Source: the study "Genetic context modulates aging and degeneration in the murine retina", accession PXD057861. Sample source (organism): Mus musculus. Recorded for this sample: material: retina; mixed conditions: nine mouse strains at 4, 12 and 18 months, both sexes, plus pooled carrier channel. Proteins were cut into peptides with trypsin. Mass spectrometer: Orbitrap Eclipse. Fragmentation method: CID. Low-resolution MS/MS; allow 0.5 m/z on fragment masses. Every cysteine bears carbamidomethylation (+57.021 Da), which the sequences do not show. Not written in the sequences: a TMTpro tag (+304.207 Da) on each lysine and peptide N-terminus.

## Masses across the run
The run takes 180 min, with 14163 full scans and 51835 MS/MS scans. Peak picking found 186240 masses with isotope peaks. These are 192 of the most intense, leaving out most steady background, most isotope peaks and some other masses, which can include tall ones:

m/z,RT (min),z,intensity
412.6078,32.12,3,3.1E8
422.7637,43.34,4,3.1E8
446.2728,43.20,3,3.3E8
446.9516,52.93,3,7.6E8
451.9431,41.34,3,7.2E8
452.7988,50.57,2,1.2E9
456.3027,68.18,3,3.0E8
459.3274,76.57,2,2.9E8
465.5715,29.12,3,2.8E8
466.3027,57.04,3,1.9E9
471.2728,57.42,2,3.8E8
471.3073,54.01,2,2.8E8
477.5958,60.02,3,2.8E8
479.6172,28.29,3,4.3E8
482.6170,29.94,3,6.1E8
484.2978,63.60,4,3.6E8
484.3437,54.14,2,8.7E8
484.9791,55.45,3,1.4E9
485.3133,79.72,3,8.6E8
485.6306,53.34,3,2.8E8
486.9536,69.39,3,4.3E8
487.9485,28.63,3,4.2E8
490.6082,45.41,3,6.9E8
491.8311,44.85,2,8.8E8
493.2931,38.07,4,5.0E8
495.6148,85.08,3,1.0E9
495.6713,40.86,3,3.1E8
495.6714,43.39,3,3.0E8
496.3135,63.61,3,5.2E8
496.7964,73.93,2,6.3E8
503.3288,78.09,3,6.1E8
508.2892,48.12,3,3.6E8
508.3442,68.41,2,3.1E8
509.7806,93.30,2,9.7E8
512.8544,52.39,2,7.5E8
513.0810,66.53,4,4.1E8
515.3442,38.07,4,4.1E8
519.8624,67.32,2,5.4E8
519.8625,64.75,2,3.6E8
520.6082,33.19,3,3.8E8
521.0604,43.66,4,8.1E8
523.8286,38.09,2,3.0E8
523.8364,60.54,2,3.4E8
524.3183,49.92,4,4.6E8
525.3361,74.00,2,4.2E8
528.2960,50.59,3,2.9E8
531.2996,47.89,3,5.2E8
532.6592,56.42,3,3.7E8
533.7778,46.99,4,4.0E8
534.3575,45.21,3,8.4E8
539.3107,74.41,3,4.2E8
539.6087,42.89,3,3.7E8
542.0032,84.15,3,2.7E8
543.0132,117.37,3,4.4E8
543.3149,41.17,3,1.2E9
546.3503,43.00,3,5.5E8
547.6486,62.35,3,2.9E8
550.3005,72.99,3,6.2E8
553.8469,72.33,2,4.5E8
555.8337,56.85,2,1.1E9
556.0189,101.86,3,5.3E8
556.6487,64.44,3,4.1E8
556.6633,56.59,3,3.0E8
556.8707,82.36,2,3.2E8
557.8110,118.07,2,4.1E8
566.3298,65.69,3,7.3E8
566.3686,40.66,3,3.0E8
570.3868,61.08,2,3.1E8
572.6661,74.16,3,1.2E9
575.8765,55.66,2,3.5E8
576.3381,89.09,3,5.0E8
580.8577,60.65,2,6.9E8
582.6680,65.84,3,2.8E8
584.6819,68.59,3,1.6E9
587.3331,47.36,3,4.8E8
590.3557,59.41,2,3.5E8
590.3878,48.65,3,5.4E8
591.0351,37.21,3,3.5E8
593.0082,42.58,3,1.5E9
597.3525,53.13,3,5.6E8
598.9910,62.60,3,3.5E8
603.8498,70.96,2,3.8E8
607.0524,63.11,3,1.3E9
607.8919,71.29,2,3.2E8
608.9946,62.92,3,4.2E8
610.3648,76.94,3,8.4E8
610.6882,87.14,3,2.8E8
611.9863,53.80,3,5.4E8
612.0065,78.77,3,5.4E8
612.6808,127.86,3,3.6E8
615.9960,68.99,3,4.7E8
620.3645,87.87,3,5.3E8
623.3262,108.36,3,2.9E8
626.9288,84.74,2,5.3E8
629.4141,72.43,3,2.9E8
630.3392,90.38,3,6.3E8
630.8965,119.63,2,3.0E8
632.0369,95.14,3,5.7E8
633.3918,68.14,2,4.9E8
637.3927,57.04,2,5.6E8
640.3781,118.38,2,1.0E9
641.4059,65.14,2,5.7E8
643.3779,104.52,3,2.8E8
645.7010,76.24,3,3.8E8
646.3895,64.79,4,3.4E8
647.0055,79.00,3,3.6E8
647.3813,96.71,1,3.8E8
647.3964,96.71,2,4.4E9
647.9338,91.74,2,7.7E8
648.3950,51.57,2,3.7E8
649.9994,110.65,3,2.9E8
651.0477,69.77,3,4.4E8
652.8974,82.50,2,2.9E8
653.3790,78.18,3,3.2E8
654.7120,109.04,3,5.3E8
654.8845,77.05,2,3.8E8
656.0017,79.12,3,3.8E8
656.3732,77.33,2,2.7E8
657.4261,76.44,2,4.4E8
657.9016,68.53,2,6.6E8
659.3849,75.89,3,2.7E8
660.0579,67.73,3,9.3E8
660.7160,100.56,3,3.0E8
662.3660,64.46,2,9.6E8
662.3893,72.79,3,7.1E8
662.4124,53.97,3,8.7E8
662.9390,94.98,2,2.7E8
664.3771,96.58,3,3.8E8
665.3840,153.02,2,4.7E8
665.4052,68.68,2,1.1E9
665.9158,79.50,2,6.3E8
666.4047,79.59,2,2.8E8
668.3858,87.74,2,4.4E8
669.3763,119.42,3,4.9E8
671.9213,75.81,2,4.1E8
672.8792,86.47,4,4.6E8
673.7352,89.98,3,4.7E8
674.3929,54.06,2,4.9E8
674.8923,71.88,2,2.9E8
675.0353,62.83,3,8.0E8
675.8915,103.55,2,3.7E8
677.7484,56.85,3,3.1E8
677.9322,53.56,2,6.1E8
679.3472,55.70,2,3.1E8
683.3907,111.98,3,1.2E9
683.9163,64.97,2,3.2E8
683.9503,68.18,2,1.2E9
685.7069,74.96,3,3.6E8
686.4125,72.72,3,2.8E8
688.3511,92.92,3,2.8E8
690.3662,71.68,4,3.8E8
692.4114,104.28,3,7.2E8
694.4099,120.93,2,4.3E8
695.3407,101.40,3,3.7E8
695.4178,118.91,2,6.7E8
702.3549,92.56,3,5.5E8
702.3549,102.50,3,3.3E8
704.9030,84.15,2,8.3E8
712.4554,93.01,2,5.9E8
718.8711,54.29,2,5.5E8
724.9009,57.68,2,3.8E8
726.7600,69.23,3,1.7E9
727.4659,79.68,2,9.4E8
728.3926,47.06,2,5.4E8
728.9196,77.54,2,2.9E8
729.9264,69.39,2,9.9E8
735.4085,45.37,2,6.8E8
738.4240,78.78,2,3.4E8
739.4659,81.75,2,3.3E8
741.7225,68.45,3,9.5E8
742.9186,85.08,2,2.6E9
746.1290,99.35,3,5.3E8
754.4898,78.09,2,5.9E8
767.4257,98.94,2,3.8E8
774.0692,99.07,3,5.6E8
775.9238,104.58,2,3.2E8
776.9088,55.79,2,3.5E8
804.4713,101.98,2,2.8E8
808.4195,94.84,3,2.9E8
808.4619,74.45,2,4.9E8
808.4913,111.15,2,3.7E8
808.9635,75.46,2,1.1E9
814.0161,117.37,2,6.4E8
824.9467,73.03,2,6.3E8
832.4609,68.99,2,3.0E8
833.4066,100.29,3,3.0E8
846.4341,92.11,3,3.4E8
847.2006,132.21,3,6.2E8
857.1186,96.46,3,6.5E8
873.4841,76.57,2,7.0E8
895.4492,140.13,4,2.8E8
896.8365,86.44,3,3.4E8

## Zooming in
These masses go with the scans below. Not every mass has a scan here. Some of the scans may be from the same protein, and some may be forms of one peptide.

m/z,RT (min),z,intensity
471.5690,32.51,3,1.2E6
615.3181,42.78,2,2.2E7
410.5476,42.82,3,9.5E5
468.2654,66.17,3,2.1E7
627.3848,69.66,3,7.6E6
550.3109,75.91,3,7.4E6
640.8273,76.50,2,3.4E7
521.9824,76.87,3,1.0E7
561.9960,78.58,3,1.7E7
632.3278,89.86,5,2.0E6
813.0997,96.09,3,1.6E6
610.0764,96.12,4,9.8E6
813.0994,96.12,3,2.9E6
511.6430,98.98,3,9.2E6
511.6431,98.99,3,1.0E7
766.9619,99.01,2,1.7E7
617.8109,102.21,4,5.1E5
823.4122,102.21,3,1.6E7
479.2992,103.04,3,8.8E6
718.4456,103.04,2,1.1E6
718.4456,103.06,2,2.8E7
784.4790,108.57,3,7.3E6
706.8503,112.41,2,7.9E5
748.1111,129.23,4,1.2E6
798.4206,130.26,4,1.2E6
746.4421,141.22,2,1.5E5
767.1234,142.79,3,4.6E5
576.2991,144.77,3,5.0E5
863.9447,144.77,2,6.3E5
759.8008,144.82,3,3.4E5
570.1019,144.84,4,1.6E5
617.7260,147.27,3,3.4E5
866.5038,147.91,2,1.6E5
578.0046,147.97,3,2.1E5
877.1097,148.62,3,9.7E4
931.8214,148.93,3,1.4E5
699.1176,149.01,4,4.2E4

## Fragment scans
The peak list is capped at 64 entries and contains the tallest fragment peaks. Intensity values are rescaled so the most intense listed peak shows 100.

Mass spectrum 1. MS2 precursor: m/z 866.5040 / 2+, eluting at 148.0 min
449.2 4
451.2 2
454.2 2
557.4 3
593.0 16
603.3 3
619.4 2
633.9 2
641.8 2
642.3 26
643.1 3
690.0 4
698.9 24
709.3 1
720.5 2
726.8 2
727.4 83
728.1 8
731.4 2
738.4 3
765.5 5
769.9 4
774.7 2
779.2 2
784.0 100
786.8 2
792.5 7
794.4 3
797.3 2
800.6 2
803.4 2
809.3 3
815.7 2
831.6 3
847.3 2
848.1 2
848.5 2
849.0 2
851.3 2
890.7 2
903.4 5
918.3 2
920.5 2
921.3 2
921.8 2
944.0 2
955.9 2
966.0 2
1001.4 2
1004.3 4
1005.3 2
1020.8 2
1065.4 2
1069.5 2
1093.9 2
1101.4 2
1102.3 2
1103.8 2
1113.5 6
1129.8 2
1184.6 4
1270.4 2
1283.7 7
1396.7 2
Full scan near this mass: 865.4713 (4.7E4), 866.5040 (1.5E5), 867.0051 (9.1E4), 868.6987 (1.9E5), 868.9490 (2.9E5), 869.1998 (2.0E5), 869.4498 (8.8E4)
Plausible peptides:
1. AVQQPDGLAVLGIF [0.90]
Source protein: Carbonic anhydrase 2 (Ca2, P00920)
Assignments: 1283.7 (b10) | 1113.5 (b8) | 449.2 (y4) | 1184.6 (b9) | 603.3 (b3) | 731.4 (b4) | 1001.4 (y10)

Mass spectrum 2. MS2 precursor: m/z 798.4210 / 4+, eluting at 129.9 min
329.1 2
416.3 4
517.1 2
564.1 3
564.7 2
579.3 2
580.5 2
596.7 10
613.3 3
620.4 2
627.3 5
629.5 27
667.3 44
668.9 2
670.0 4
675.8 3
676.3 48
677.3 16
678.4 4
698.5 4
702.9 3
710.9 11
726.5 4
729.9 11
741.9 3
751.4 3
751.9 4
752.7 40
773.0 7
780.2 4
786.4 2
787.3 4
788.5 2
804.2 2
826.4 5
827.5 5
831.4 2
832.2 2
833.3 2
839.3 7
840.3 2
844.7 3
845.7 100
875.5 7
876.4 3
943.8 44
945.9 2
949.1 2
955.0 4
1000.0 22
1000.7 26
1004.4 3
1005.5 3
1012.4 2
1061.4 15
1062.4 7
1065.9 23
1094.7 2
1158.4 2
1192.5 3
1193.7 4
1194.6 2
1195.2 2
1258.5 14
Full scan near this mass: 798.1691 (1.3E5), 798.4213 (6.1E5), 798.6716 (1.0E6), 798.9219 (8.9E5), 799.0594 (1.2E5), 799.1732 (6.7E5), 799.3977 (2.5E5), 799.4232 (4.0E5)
Plausible peptides:
1. EKEFFDVWPVLMGEAQPYSGPR [0.99]
Source protein: Rod cGMP-specific 3',5'-cyclic phosphodiesterase subunit beta (Pde6b, P23440)
Assignments: 845.7 (b8^2) | 676.3 (y6) | 943.8 (b10^2) | 752.7 (b7^2) | 1065.9 (b12^2) | 1000.0 (b11^2) | 677.3 (y6 isotope) | 1061.4 (y10) | 1258.5 (b16^2) | 596.7 (y11^2) | 1062.4 (y10 isotope) | 875.5 (y8) | 787.3 (y7-NH3) | 416.3 (y4) | 1004.4 (y9) | 751.4 (y14^2) | 876.4 (y8 isotope) | 1192.5 (y11) | 329.1 (y3) | 786.4 (y7-H2O) | 788.5 (y7-NH3 isotope) | 579.3 (y5)

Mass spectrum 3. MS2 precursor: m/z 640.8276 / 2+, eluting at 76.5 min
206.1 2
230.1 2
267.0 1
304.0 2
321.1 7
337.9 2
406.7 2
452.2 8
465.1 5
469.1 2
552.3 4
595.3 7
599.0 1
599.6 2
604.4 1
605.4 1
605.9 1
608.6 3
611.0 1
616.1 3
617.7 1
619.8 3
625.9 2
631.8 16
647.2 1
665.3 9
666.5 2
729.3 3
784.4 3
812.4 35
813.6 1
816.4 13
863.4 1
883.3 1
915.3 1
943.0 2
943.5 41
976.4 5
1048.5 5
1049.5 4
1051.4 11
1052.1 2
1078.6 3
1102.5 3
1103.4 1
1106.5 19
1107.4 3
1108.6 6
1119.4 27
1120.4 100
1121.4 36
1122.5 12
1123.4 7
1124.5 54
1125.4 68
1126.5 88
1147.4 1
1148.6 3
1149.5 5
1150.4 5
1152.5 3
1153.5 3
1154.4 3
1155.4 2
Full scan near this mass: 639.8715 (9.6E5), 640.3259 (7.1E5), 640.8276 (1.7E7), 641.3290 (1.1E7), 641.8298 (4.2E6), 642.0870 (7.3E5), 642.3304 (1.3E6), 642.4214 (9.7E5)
Plausible peptides:
1. CSLFMYR [0.99]
Source protein: Rod cGMP-specific 3',5'-cyclic phosphodiesterase subunit beta (Pde6b, P23440)
Assignments: 943.5 (b5) | 812.4 (b4) | 1106.5 (b6) | 631.8 (p-H2O^2) | 816.4 (y6) | 665.3 (b3) | 452.2 (y3-NH3) | 321.1 (y2-NH3) | 552.3 (b2) | 616.1 (y4) | 784.4 (a4) | 1107.4 (b6 isotope) | 729.3 (y5) | 469.1 (y3) | 813.6 (b4 isotope)

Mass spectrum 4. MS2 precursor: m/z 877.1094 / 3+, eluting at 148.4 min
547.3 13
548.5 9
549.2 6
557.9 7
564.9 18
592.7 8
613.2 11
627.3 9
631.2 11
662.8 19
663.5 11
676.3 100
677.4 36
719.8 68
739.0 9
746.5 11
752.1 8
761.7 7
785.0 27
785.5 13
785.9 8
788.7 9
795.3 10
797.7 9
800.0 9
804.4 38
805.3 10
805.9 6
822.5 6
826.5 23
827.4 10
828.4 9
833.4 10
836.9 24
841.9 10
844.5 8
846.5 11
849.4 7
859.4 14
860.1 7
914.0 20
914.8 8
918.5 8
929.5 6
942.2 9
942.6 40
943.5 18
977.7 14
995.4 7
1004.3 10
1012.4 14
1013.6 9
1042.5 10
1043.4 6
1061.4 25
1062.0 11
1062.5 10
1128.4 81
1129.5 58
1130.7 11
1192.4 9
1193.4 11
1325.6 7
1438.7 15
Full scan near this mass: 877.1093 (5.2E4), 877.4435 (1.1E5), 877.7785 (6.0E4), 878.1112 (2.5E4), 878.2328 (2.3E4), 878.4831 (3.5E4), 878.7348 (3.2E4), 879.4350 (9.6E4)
Against scan 2, the neutral mass is about 561.35 Da lighter. Recurring here: scan 2's y6, y9, y10 and y11. Moved by the same mass, divided by the ion's charge: scan 2's b12^2 to 785.0 (b10^2 here), b16^2 to 977.7 (b14^2 here).
Plausible peptides:
1. EFFDVWPVLMGEAQPYSGPR [0.90]
Source protein: Rod cGMP-specific 3',5'-cyclic phosphodiesterase subunit beta (Pde6b, P23440)
Assignments: 676.3 (y6) | 1128.4 (b6) | 1129.5 (b6 isotope) | 942.6 (y17-H2O^2 or b5) | 804.4 (y7) | 677.4 (y6 isotope) | 785.0 (b10^2) | 1061.4 (y10) | 977.7 (b14^2) | 805.3 (y7 isotope) | 1004.3 (y9) | 1192.4 (y11) | 844.5 (y15^2)

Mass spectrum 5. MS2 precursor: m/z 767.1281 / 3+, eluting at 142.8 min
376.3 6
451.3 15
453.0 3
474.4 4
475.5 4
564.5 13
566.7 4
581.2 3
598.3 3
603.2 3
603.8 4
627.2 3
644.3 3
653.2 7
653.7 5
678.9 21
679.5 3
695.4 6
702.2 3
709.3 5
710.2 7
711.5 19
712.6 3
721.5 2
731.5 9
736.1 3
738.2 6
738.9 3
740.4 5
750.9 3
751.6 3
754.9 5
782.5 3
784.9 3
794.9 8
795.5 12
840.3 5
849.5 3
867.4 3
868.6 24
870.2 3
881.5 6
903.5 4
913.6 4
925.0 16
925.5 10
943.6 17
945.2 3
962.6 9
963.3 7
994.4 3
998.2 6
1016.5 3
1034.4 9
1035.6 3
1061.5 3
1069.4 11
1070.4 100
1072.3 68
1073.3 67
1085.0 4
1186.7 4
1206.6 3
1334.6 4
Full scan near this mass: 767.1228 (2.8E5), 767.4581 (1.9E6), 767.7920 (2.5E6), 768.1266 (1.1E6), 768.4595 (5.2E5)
Plausible peptides: no peptide assigned

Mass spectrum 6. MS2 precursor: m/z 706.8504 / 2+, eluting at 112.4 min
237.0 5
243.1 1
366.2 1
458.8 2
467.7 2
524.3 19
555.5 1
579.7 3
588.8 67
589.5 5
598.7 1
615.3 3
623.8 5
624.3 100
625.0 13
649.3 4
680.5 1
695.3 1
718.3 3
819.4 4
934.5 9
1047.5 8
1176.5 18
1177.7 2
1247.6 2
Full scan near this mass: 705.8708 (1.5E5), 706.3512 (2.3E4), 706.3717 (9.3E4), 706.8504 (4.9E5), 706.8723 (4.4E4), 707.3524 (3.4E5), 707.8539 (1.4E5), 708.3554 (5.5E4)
Plausible peptides:
1. SYYTDLEAF [0.90]
Source protein: Rod cGMP-specific 3',5'-cyclic phosphodiesterase subunit beta (Pde6b, P23440)
Assignments: 1176.5 (b7) | 934.5 (b5) | 1047.5 (b6) | 237.0 (y2) | 819.4 (b4) | 718.3 (b3) | 1177.7 (b7 isotope) | 1247.6 (b8) | 366.2 (y3) | 695.3 (y6)

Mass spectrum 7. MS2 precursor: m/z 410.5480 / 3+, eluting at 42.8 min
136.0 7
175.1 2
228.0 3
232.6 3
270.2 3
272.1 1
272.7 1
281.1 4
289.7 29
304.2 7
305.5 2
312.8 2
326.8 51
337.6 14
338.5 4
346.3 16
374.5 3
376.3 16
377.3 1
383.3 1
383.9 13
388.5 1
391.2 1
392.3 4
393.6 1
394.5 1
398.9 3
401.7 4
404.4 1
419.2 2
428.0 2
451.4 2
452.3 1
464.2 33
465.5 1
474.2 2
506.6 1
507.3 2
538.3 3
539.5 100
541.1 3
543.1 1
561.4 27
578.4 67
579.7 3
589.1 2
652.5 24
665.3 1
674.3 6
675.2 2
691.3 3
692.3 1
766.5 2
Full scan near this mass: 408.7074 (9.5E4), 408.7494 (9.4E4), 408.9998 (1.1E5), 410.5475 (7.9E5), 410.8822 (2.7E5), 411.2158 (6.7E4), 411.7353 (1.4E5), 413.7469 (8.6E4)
Plausible peptides:
1. AYLNCER [0.99]
Source protein: Rod cGMP-specific 3',5'-cyclic phosphodiesterase subunit beta (Pde6b, P23440)
Assignments: 539.5 (b2) | 578.4 (y4) | 326.8 (b3^2) | 464.2 (y3) | 289.7 (y4^2) | 561.4 (y4-NH3) | 652.5 (b3) | 346.3 (y5^2) | 376.3 (b1) | 337.6 (y5-H2O^2 or y5-NH3^2) | 383.9 (b4^2) | 304.2 (y2) | 136.0 (imm Y) | 691.3 (y5) | 175.1 (y1) | 428.0 (y6^2) | 377.3 (b1 isotope) | 692.3 (y5 isotope)

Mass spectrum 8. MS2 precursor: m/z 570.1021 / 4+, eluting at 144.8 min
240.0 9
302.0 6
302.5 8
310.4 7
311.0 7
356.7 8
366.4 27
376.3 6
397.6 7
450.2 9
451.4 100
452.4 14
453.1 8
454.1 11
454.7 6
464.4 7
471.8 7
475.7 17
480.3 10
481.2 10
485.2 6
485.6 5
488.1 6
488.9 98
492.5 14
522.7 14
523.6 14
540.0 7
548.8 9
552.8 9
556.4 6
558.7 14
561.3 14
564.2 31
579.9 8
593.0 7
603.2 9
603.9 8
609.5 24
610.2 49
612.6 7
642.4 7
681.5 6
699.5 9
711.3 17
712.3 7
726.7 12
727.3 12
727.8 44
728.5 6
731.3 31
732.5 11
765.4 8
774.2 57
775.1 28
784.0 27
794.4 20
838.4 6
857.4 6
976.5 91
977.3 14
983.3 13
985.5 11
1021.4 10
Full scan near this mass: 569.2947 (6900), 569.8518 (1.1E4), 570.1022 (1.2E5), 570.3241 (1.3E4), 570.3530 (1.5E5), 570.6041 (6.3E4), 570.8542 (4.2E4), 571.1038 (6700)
Plausible peptides:
1. AVQQPDGLAVLGIFLK [0.90]
Source protein: Carbonic anhydrase 2 (Ca2, P00920)
Assignments: 451.4 (y1) | 976.5 (y6-H2O) | 774.2 (y12^2) | 727.8 (b12^2) | 564.2 (y2) | 731.3 (b4) | 784.0 (b13^2) | 711.3 (y3) | 977.3 (y6-H2O isotope) | 452.4 (y1 isotope) | 983.3 (b7-NH3) | 603.2 (b3) | 712.3 (y3 isotope) | 642.4 (b10^2) | 376.3 (b1) | 857.4 (b14^2)

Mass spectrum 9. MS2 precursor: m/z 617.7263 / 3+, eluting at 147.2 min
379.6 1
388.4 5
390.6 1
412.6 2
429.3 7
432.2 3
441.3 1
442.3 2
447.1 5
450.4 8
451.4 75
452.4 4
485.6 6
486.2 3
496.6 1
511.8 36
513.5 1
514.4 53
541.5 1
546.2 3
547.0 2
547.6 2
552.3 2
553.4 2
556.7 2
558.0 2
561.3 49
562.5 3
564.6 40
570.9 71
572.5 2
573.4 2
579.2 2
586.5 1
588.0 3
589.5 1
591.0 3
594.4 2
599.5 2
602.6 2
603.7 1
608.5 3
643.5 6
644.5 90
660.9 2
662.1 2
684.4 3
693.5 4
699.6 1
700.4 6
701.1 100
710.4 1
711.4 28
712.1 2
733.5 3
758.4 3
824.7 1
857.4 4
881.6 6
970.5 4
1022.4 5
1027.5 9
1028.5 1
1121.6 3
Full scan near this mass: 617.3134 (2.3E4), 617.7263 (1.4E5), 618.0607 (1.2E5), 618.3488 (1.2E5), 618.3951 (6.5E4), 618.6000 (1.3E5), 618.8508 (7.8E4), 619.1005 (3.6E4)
Compared with scan 8, the neutral mass is about 426.22 Da lighter. The peaks in common include that scan's y1, y2 and y3. Moved by the same mass, divided by the ion's charge: scan 8's b10^2 to 429.3 (b6^2 here), b12^2 to 514.4 (b8^2 here), b13^2 to 570.9 (b9^2 here), b14^2 to 644.5 (b10^2 here).
Plausible peptides:
1. PDGLAVLGIFLK [0.99]
Source protein: Carbonic anhydrase 2 (Ca2, P00920)
Assignments: 701.1 (b11^2) | 644.5 (b10^2) | 451.4 (y1) | 570.9 (b9^2) | 514.4 (b8^2) | 564.6 (y2) | 711.4 (y3) | 1027.5 (b8) | 429.3 (b6^2) | 881.6 (y5) | 693.5 (y3-H2O) | 857.4 (b6) | 452.4 (y1 isotope) | 970.5 (b7) | 758.4 (b5) | 1028.5 (b8 isotope)

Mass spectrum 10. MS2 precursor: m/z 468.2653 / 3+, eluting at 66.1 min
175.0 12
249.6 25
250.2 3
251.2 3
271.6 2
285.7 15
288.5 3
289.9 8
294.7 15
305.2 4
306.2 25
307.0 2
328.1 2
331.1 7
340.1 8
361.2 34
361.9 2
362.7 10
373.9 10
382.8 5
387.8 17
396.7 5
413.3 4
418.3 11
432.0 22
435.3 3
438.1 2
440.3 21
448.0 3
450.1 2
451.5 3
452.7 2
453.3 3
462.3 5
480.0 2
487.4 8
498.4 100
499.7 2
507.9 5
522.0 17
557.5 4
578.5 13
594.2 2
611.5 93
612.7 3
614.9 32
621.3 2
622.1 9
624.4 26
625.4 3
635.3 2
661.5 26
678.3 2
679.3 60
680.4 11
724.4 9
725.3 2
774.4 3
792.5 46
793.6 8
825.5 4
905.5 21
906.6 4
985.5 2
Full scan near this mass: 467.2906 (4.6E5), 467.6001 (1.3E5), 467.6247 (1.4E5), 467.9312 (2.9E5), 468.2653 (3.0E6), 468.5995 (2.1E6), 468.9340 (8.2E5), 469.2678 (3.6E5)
Plausible peptides:
1. LCTILHADR [0.99]
Source protein: Rod cGMP-specific 3',5'-cyclic phosphodiesterase subunit beta (Pde6b, P23440)
Assignments: 498.4 (y4) | 679.3 (b3) | 792.5 (b4) | 361.2 (y3) | 614.9 (b8^2) | 249.6 (y4^2) | 306.2 (y5^2) | 905.5 (b5) | 387.8 (b4-H2O^2) | 522.0 (b6^2) | 175.0 (y1) | 680.4 (b3 isotope) | 418.3 (b1) | 362.7 (y6^2) | 724.4 (y6) | 793.6 (b4 isotope) | 906.6 (b5 isotope) | 413.3 (y7^2) | 557.5 (b7^2) | 825.5 (y7) | 453.3 (b5^2) | 985.5 (y8) | 725.3 (y6 isotope)

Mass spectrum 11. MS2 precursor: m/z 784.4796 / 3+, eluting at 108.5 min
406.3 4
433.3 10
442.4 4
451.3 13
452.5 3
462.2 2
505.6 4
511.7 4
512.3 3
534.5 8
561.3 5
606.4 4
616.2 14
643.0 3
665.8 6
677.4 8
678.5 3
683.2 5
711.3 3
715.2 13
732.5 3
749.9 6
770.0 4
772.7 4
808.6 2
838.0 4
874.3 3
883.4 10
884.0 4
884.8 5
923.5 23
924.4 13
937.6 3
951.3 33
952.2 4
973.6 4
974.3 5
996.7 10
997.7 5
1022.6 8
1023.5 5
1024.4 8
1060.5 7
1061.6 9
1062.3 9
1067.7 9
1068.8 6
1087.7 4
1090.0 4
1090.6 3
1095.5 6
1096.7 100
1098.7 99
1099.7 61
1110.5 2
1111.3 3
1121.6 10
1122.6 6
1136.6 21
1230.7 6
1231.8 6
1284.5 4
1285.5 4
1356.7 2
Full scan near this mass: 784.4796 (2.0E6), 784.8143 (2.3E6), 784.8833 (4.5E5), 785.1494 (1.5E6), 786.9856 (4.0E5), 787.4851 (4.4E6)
Plausible peptides: none found

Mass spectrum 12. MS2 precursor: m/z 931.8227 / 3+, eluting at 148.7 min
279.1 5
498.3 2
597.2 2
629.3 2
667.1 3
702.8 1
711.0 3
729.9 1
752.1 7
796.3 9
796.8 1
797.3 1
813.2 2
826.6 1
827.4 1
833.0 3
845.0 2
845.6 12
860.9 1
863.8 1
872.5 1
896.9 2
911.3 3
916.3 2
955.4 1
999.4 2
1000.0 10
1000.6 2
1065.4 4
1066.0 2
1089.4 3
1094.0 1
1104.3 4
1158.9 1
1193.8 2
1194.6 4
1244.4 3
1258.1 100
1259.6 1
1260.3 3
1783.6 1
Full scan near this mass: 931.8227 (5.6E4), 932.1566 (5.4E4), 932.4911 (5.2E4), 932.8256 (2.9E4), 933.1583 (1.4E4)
Relative to scan 2, this peptide measures about 397.21 Da lighter. Shared peaks include that scan's b8^2, b11^2, b12^2 and b16^2. Moved by the same mass: scan 2's y6 to 279.1 (y2 here).
Plausible peptides:
1. EKEFFDVWPVLMGEAQPY [0.99]
Source protein: Rod cGMP-specific 3',5'-cyclic phosphodiesterase subunit beta (Pde6b, P23440)
Assignments: 1258.1 (b16^2) | 845.6 (b8^2) | 1000.0 (b11^2) | 279.1 (y2) | 1065.4 (b12^2) | 1194.6 (b15^2) | 498.3 (b3^2)

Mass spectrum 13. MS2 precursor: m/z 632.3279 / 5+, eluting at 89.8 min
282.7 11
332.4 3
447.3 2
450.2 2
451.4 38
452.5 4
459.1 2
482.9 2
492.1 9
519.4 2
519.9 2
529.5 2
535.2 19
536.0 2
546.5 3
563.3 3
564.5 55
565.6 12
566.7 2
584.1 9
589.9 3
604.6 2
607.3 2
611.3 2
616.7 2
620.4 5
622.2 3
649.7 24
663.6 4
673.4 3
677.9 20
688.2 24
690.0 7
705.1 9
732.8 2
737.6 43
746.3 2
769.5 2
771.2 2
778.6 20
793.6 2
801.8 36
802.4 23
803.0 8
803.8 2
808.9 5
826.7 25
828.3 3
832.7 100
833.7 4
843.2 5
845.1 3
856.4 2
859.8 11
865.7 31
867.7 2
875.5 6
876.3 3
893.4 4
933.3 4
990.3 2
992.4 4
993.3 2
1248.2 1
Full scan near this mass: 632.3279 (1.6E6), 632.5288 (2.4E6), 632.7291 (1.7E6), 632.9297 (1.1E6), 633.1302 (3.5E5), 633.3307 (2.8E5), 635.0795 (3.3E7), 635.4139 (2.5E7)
Plausible peptides:
1. SIVNNGHSFNVEFDDSQDNAVLK [0.99]
Source protein: Carbonic anhydrase 2 (Ca2, P00920)
Assignments: 832.7 (b5) | 564.5 (y2) | 737.6 (b11^2) | 451.4 (y1) | 801.8 (b12^2) | 688.2 (b10^2) | 778.6 (y11^2) | 565.6 (y2 isotope) | 282.7 (y2^2) | 705.1 (y10^2) | 875.5 (b13^2) | 843.2 (y12^2) | 452.5 (y1 isotope) | 833.7 (b5 isotope) | 933.3 (b14^2) | 663.6 (y3) | 589.9 (y8^2) | 332.4 (y3^2) | 604.6 (b3)

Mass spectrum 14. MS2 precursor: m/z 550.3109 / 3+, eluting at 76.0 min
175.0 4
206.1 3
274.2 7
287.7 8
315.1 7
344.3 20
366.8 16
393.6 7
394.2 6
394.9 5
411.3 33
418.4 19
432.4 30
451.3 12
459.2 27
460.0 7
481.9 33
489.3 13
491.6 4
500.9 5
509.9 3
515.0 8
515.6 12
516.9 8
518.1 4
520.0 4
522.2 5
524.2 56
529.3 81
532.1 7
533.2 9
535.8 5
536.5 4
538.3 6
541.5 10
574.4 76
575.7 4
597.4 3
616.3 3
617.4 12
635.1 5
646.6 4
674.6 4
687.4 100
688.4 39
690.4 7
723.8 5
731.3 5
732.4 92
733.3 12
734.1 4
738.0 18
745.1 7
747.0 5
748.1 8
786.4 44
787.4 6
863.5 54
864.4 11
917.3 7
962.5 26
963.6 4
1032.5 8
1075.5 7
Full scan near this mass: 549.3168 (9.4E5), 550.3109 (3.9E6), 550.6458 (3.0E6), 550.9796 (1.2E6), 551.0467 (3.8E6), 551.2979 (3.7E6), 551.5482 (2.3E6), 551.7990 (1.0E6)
Plausible peptides:
1. IAQDMVLYHVR [0.99]
Source protein: Rod cGMP-specific 3',5'-cyclic phosphodiesterase subunit beta (Pde6b, P23440)
Assignments: 687.4 (y5) | 732.4 (b4) | 529.3 (b7-H2O^2) | 574.4 (y4) | 863.5 (b5) | 786.4 (y6) | 411.3 (y3) | 481.9 (b6^2) | 432.4 (b5^2) | 459.2 (y7^2) | 962.5 (b6) | 344.3 (y5^2) | 418.4 (b1) | 738.0 (b10^2) | 366.8 (b4^2) | 489.3 (b2) | 617.4 (b3) | 733.3 (b4 isotope) | 864.4 (b5 isotope) | 516.9 (y8^2) | 287.7 (y4^2) | 1032.5 (y8) | 1075.5 (b7) | 393.6 (y6^2) | 274.2 (y2) | 538.3 (b7^2) | 787.4 (y6 isotope) | 175.0 (y1) | 963.6 (b6 isotope) | 616.3 (y10^2) | 206.1 (y3^2)

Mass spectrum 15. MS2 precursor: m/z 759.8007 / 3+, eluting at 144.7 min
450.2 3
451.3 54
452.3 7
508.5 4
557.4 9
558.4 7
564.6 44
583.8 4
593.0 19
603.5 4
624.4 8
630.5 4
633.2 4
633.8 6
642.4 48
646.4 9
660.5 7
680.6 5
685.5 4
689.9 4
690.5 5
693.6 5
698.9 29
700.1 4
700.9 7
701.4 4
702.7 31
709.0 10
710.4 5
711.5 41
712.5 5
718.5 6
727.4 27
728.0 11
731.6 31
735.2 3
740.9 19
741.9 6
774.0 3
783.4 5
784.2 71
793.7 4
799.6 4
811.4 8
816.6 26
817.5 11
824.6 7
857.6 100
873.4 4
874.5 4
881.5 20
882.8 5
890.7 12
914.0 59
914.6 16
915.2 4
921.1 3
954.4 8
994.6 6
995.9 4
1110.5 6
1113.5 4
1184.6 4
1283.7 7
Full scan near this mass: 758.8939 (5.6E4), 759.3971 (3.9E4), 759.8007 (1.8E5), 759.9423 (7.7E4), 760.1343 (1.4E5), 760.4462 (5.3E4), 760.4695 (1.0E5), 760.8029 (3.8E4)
The same neutral mass as scan 8, in a different charge state and at about the same time. Recurring here: scan 8's b10^2, b12^2, b13^2, b14^2, y1, y2, y3 and y12^2.
Plausible peptides:
1. AVQQPDGLAVLGIFLK [0.99]
Source protein: Carbonic anhydrase 2 (Ca2, P00920)
Assignments: 857.6 (b14^2) | 784.2 (b13^2) | 914.0 (b15^2) | 451.3 (y1) | 642.4 (b10^2) | 564.6 (y2) | 711.5 (y3) | 731.6 (b4) | 698.9 (b11^2) | 727.4 (b12^2) | 881.5 (y5) | 593.0 (b9^2) | 557.4 (b8^2) | 811.4 (b5-NH3) | 824.6 (y4) | 1283.7 (b10) | 452.3 (y1 isotope) | 712.5 (y3 isotope) | 1184.6 (b9) | 603.5 (b3) | 689.9 (b11-H2O^2) | 774.0 (y12^2)

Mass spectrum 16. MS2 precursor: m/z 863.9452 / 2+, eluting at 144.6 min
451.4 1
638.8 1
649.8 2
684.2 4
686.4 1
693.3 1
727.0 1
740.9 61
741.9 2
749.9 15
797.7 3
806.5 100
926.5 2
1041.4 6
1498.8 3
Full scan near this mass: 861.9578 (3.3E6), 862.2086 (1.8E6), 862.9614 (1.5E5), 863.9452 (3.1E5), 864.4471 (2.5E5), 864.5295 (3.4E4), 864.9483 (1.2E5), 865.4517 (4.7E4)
Plausible peptides:
1. AAFANFDPCSLLP [0.90]
Source protein: Carbonic anhydrase 2 (Ca2, P00920)
Assignments: 749.9 (b11^2) | 1041.4 (b7) | 1498.8 (b11) | 926.5 (b6) | 686.4 (y6)

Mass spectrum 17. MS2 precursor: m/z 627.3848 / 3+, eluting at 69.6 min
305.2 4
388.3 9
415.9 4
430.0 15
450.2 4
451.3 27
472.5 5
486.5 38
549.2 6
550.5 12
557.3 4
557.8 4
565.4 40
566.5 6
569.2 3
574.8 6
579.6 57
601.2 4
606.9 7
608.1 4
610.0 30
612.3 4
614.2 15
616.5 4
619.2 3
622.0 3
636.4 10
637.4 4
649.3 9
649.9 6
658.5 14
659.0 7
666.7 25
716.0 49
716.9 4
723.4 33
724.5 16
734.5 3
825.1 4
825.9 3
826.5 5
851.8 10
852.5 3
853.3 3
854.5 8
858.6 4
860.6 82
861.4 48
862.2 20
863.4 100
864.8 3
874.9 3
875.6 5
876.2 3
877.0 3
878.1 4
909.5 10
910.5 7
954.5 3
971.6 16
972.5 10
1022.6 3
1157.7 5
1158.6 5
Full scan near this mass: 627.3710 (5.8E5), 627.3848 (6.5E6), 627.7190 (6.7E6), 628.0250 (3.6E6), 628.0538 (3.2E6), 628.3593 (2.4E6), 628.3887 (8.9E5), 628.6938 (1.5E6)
Plausible peptides:
1. RGQVLLWSANK [0.99]
Source protein: Rod cGMP-specific 3',5'-cyclic phosphodiesterase subunit beta (Pde6b, P23440)
Assignments: 579.6 (b7^2) | 565.4 (y2) | 486.5 (b6^2) | 723.4 (y4) | 451.3 (y1) | 971.6 (b6) | 724.5 (y4 isotope) | 614.2 (b8-H2O^2 or b8-NH3^2) | 430.0 (b5^2) | 658.5 (b9^2) | 972.5 (b6 isotope) | 909.5 (y5) | 636.4 (y3) | 649.3 (b9-H2O^2) | 910.5 (y5 isotope) | 566.5 (y2 isotope) | 1157.7 (b7) | 858.6 (b5) | 637.4 (y3 isotope) | 1022.6 (y6)

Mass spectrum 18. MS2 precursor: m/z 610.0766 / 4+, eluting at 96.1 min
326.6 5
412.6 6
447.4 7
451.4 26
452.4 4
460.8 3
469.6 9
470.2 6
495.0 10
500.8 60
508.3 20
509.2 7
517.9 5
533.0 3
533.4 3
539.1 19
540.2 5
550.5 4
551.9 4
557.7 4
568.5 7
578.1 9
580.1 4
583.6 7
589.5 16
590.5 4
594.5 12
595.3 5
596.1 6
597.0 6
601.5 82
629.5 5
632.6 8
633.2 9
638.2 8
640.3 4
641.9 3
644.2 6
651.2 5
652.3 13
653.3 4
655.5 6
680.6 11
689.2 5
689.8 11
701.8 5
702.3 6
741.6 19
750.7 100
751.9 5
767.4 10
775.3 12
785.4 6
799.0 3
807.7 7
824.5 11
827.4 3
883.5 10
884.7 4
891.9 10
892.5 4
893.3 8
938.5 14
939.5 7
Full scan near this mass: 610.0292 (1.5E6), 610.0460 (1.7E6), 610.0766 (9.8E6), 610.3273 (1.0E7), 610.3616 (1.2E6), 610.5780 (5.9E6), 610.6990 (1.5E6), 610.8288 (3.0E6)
Plausible peptides:
1. SFLDGNPTFAHQYFGK [0.99]
Source protein: Rod cGMP-specific 3',5'-cyclic phosphodiesterase subunit beta (Pde6b, P23440)
Assignments: 750.7 (y10^2) | 500.8 (y10^3) | 451.4 (y1) | 508.3 (y2) | 938.5 (b6) | 652.3 (b3) | 824.5 (b5) | 891.9 (b13^2) | 767.4 (b4) | 578.1 (y7^2) | 893.3 (y13^2) | 509.2 (y2 isotope) | 939.5 (b6 isotope) | 655.5 (y3) | 701.8 (y9^2) | 452.4 (y1 isotope) | 653.3 (b3 isotope)

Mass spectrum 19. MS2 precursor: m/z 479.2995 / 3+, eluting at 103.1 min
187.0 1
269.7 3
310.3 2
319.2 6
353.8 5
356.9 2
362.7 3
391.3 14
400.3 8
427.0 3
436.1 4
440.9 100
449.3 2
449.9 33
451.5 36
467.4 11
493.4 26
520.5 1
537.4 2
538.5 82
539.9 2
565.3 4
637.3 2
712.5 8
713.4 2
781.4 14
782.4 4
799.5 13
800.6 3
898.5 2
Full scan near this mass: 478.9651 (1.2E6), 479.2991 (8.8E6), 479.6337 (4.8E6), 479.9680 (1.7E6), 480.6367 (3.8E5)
Plausible peptides:
1. FLFSVSK [0.99]
Source protein: Rod cGMP-specific 3',5'-cyclic phosphodiesterase subunit beta (Pde6b, P23440)
Assignments: 440.9 (b5-H2O^2) | 538.5 (y2) | 451.5 (y1) | 449.9 (b5^2) | 781.4 (b4-H2O) | 391.3 (b4-H2O^2) | 799.5 (b4) | 712.5 (b3) | 400.3 (b4^2) | 319.2 (y3^2) | 353.8 (y4-H2O^2) | 782.4 (b4-H2O isotope) | 565.3 (b2) | 269.7 (y2^2) | 362.7 (y4^2) | 800.6 (b4 isotope) | 537.4 (a2) | 637.3 (y3) | 898.5 (b5) | 713.4 (b3 isotope)

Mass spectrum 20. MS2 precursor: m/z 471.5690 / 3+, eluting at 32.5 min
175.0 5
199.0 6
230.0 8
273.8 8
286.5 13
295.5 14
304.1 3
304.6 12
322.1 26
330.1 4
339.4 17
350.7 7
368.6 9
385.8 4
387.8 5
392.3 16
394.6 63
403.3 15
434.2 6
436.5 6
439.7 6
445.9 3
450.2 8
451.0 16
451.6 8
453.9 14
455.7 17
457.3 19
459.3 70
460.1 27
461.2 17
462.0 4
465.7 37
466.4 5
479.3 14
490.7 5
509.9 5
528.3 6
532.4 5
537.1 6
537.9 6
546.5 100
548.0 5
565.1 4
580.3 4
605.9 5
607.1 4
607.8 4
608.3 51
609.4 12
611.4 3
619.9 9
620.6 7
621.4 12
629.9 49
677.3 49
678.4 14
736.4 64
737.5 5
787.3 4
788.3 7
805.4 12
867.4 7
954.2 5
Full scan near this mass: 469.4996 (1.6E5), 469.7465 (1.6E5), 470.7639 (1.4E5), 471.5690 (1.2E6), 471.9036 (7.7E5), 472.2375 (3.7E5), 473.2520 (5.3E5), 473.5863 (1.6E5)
Plausible peptides:
1. SSEQMSHFR [0.99]
Source protein: Carbonic anhydrase 2 (Ca2, P00920)
Assignments: 546.5 (b7^2) | 459.3 (y3) | 736.4 (b4) | 608.3 (b3) | 677.3 (y5) | 465.7 (p-H2O^3) | 460.1 (y3 isotope) | 322.1 (y2) | 339.4 (y5^2) | 392.3 (b1) | 403.3 (y6^2) | 479.3 (b2) | 678.4 (y5 isotope) | 805.4 (y6) | 609.4 (b3 isotope) | 619.9 (b8^2) | 368.6 (b4^2) | 273.8 (y4^2) | 788.3 (y6-NH3) | 867.4 (b5) | 528.3 (y4-H2O) | 434.2 (b5^2) | 737.5 (b4 isotope) | 580.3 (a3) | 787.3 (y6-H2O)

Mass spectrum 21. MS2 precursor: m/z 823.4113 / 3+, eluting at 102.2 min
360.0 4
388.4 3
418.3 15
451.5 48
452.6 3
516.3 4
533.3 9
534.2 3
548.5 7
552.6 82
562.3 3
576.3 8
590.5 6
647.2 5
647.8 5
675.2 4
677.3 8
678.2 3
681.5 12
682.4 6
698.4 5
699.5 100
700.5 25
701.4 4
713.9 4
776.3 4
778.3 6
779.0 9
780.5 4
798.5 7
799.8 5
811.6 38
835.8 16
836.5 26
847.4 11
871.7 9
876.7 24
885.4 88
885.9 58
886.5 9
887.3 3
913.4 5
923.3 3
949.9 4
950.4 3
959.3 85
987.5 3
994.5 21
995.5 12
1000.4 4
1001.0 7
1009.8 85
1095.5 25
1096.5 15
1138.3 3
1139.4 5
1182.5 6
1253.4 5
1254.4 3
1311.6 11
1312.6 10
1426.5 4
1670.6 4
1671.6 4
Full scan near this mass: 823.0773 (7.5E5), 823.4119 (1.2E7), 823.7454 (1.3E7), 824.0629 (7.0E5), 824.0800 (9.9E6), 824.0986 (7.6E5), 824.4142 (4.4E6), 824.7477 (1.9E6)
Plausible peptides:
1. LDGPCFTSEDEDVFTK [0.99]
Source protein: Rod cGMP-specific 3',5'-cyclic phosphodiesterase subunit beta (Pde6b, P23440)
Assignments: 699.5 (y3) | 885.4 (b13^2) | 1009.8 (b15^2) | 959.3 (b14^2) | 552.6 (y2) | 451.5 (y1) | 811.6 (y11^2) | 700.5 (y3 isotope) | 1095.5 (b7) | 876.7 (b13-H2O^2) | 994.5 (b6) | 835.8 (b12^2) | 1096.5 (b7 isotope) | 418.3 (b1) | 995.5 (b6 isotope) | 681.5 (y3-H2O) | 847.4 (b5) | 1311.6 (b9) | 1312.6 (b9 isotope) | 533.3 (b2) | 798.5 (y4) | 590.5 (b3) | 778.3 (b11^2) | 1182.5 (b8) | 913.4 (y5) | 1670.6 (b12) | 780.5 (y4-H2O) | 1426.5 (b10) | 1671.6 (b12 isotope) | 713.9 (b10^2) | 452.6 (y1 isotope) | 534.2 (b2 isotope) | 562.3 (a3)

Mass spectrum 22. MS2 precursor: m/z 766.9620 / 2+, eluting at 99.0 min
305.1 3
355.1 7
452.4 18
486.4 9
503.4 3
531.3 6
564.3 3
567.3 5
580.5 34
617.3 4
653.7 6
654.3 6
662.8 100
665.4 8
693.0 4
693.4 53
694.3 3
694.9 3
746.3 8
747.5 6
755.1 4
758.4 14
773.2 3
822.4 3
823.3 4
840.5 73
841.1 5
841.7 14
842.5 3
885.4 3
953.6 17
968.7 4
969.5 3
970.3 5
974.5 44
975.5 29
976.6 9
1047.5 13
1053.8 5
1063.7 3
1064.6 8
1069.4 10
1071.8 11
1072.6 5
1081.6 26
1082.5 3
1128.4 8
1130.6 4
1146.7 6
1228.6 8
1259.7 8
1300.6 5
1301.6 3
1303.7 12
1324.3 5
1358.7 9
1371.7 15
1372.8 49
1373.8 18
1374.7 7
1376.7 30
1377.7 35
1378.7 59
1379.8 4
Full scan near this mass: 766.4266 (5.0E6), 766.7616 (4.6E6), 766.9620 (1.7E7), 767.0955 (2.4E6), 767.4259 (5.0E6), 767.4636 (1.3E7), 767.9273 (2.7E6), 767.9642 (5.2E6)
Plausible peptides:
1. FQIPQEVLVR [0.99]
Source protein: Rod cGMP-specific 3',5'-cyclic phosphodiesterase subunit beta (Pde6b, P23440)
Assignments: 840.5 (y7) | 693.4 (b3) | 580.5 (b2) | 1081.6 (y9) | 452.4 (b1) | 953.6 (y8) | 1047.5 (b6) | 1358.7 (b9) | 486.4 (y4) | 665.4 (a3) | 1259.7 (b8) | 1064.6 (y9-NH3) | 1146.7 (b7) | 1063.7 (y9-H2O) | 694.3 (b3 isotope) | 1082.5 (y9 isotope)

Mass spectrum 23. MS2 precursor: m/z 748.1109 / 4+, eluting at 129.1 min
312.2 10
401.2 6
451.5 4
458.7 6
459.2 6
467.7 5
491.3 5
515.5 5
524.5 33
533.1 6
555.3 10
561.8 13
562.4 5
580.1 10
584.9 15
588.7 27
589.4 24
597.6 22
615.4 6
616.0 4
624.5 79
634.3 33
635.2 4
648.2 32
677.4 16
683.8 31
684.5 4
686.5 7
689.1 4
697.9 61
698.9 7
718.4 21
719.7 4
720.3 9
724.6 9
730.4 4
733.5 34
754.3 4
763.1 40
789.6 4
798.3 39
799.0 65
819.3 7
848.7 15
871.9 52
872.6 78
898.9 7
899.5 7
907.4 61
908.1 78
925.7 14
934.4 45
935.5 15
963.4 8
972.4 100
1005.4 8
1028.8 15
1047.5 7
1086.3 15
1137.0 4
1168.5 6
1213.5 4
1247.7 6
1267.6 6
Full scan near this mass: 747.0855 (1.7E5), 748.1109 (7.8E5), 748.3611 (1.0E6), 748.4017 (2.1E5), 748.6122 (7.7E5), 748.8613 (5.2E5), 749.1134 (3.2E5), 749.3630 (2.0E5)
Compared with scan 6, the neutral mass is about 1576.73 Da heavier. The peaks in common include that scan's b3, b4 and b8.
Plausible peptides:
1. SYYTDLEAFAMVTAGLCHDIDHR [0.99]
Source protein: Rod cGMP-specific 3',5'-cyclic phosphodiesterase subunit beta (Pde6b, P23440)
Assignments: 972.4 (y17^2) | 624.5 (b8^2) | 907.4 (y16^2) | 871.9 (y15^2) | 934.4 (b5 or b14^2) | 763.1 (y13^2) | 798.3 (y14^2) | 648.2 (y11^2) | 597.6 (y10^2) | 718.4 (b3) | 848.7 (b12^2) | 1086.3 (y19^2) | 1028.8 (y18^2) | 925.7 (b14-H2O^2) | 561.8 (y9^2) | 555.3 (b2) | 312.2 (y2) | 724.6 (y19^3) | 819.3 (b4) | 1247.7 (b8)

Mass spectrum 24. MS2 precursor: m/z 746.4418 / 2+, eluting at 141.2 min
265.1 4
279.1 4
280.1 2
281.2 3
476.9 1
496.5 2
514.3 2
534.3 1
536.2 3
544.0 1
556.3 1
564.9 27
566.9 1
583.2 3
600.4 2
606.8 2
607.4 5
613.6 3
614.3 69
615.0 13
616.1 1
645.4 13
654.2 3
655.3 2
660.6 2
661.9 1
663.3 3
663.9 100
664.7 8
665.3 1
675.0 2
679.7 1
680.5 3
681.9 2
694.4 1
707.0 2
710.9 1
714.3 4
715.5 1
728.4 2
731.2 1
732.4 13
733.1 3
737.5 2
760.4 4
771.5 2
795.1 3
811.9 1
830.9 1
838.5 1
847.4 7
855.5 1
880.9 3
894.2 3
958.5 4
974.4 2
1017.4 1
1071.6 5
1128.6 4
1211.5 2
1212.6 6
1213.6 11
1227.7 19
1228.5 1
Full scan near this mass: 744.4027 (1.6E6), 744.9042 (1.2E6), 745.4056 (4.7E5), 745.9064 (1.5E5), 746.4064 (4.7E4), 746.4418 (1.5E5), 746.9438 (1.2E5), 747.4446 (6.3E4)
Plausible peptides:
1. NLISPELGVVF [0.99]
Source protein: Microtubule-associated protein 1A (Map1a, Q9QYR6)
Assignments: 1227.7 (b9) | 732.4 (b4) | 645.4 (b3) | 847.4 (y8) | 1071.6 (b7) | 714.3 (b4-H2O) | 265.1 (y2) | 760.4 (y7) | 1128.6 (b8) | 958.5 (b6) | 663.3 (y6)

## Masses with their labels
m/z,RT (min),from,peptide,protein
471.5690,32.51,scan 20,SSEQMSHFR,Ca2
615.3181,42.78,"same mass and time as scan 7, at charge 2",AYLNCER,Pde6b
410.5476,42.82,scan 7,AYLNCER,Pde6b
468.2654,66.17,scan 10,LCTILHADR,Pde6b
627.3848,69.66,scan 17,RGQVLLWSANK,Pde6b
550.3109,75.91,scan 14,IAQDMVLYHVR,Pde6b
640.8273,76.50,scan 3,CSLFMYR,Pde6b
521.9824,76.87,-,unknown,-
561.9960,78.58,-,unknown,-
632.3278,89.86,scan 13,SIVNNGHSFNVEFDDSQDNAVLK,Ca2
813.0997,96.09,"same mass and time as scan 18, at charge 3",SFLDGNPTFAHQYFGK,Pde6b
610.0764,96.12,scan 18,SFLDGNPTFAHQYFGK,Pde6b
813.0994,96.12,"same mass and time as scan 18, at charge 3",SFLDGNPTFAHQYFGK,Pde6b
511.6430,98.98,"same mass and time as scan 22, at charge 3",FQIPQEVLVR,Pde6b
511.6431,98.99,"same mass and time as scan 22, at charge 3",FQIPQEVLVR,Pde6b
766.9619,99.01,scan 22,FQIPQEVLVR,Pde6b
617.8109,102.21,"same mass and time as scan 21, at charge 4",LDGPCFTSEDEDVFTK,Pde6b
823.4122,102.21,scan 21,LDGPCFTSEDEDVFTK,Pde6b
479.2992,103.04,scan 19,FLFSVSK,Pde6b
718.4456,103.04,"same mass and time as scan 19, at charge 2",FLFSVSK,Pde6b
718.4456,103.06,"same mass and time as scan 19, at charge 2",FLFSVSK,Pde6b
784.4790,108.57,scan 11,unknown,-
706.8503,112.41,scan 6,SYYTDLEAF,Pde6b
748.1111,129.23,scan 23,SYYTDLEAFAMVTAGLCHDIDHR,Pde6b
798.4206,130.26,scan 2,EKEFFDVWPVLMGEAQPYSGPR,Pde6b
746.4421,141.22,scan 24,NLISPELGVVF,Map1a
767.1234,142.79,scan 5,unknown,-
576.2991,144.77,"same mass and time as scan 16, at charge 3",AAFANFDPCSLLP,Ca2
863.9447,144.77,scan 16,AAFANFDPCSLLP,Ca2
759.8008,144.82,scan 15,AVQQPDGLAVLGIFLK,Ca2
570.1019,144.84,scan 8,AVQQPDGLAVLGIFLK,Ca2
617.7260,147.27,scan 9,PDGLAVLGIFLK,Ca2
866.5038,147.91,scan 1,AVQQPDGLAVLGIF,Ca2
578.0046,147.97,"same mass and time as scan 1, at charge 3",AVQQPDGLAVLGIF,Ca2
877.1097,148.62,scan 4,EFFDVWPVLMGEAQPYSGPR,Pde6b
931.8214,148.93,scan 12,EKEFFDVWPVLMGEAQPY,Pde6b
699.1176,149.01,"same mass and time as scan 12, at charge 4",EKEFFDVWPVLMGEAQPY,Pde6b

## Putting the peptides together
- Scans 1, 8, 9, 13, 15, 16 and 20: 6 peptides of Carbonic anhydrase 2 (Ca2, P00920). These scans cover residues 58-80, 133-148, 173-185 and 218-226 of its 260 residues.
- Scans 2, 3, 4, 6, 7, 10, 12, 14, 17, 18, 19, 21, 22 and 23: 14 peptides of Rod cGMP-specific 3',5'-cyclic phosphodiesterase subunit beta (Pde6b, P23440). These scans cover residues 10-25, 83-98, 196-211, 235-245, 266-272, 283-304, 447-457, 533-549 and 580-602 of its 856 residues.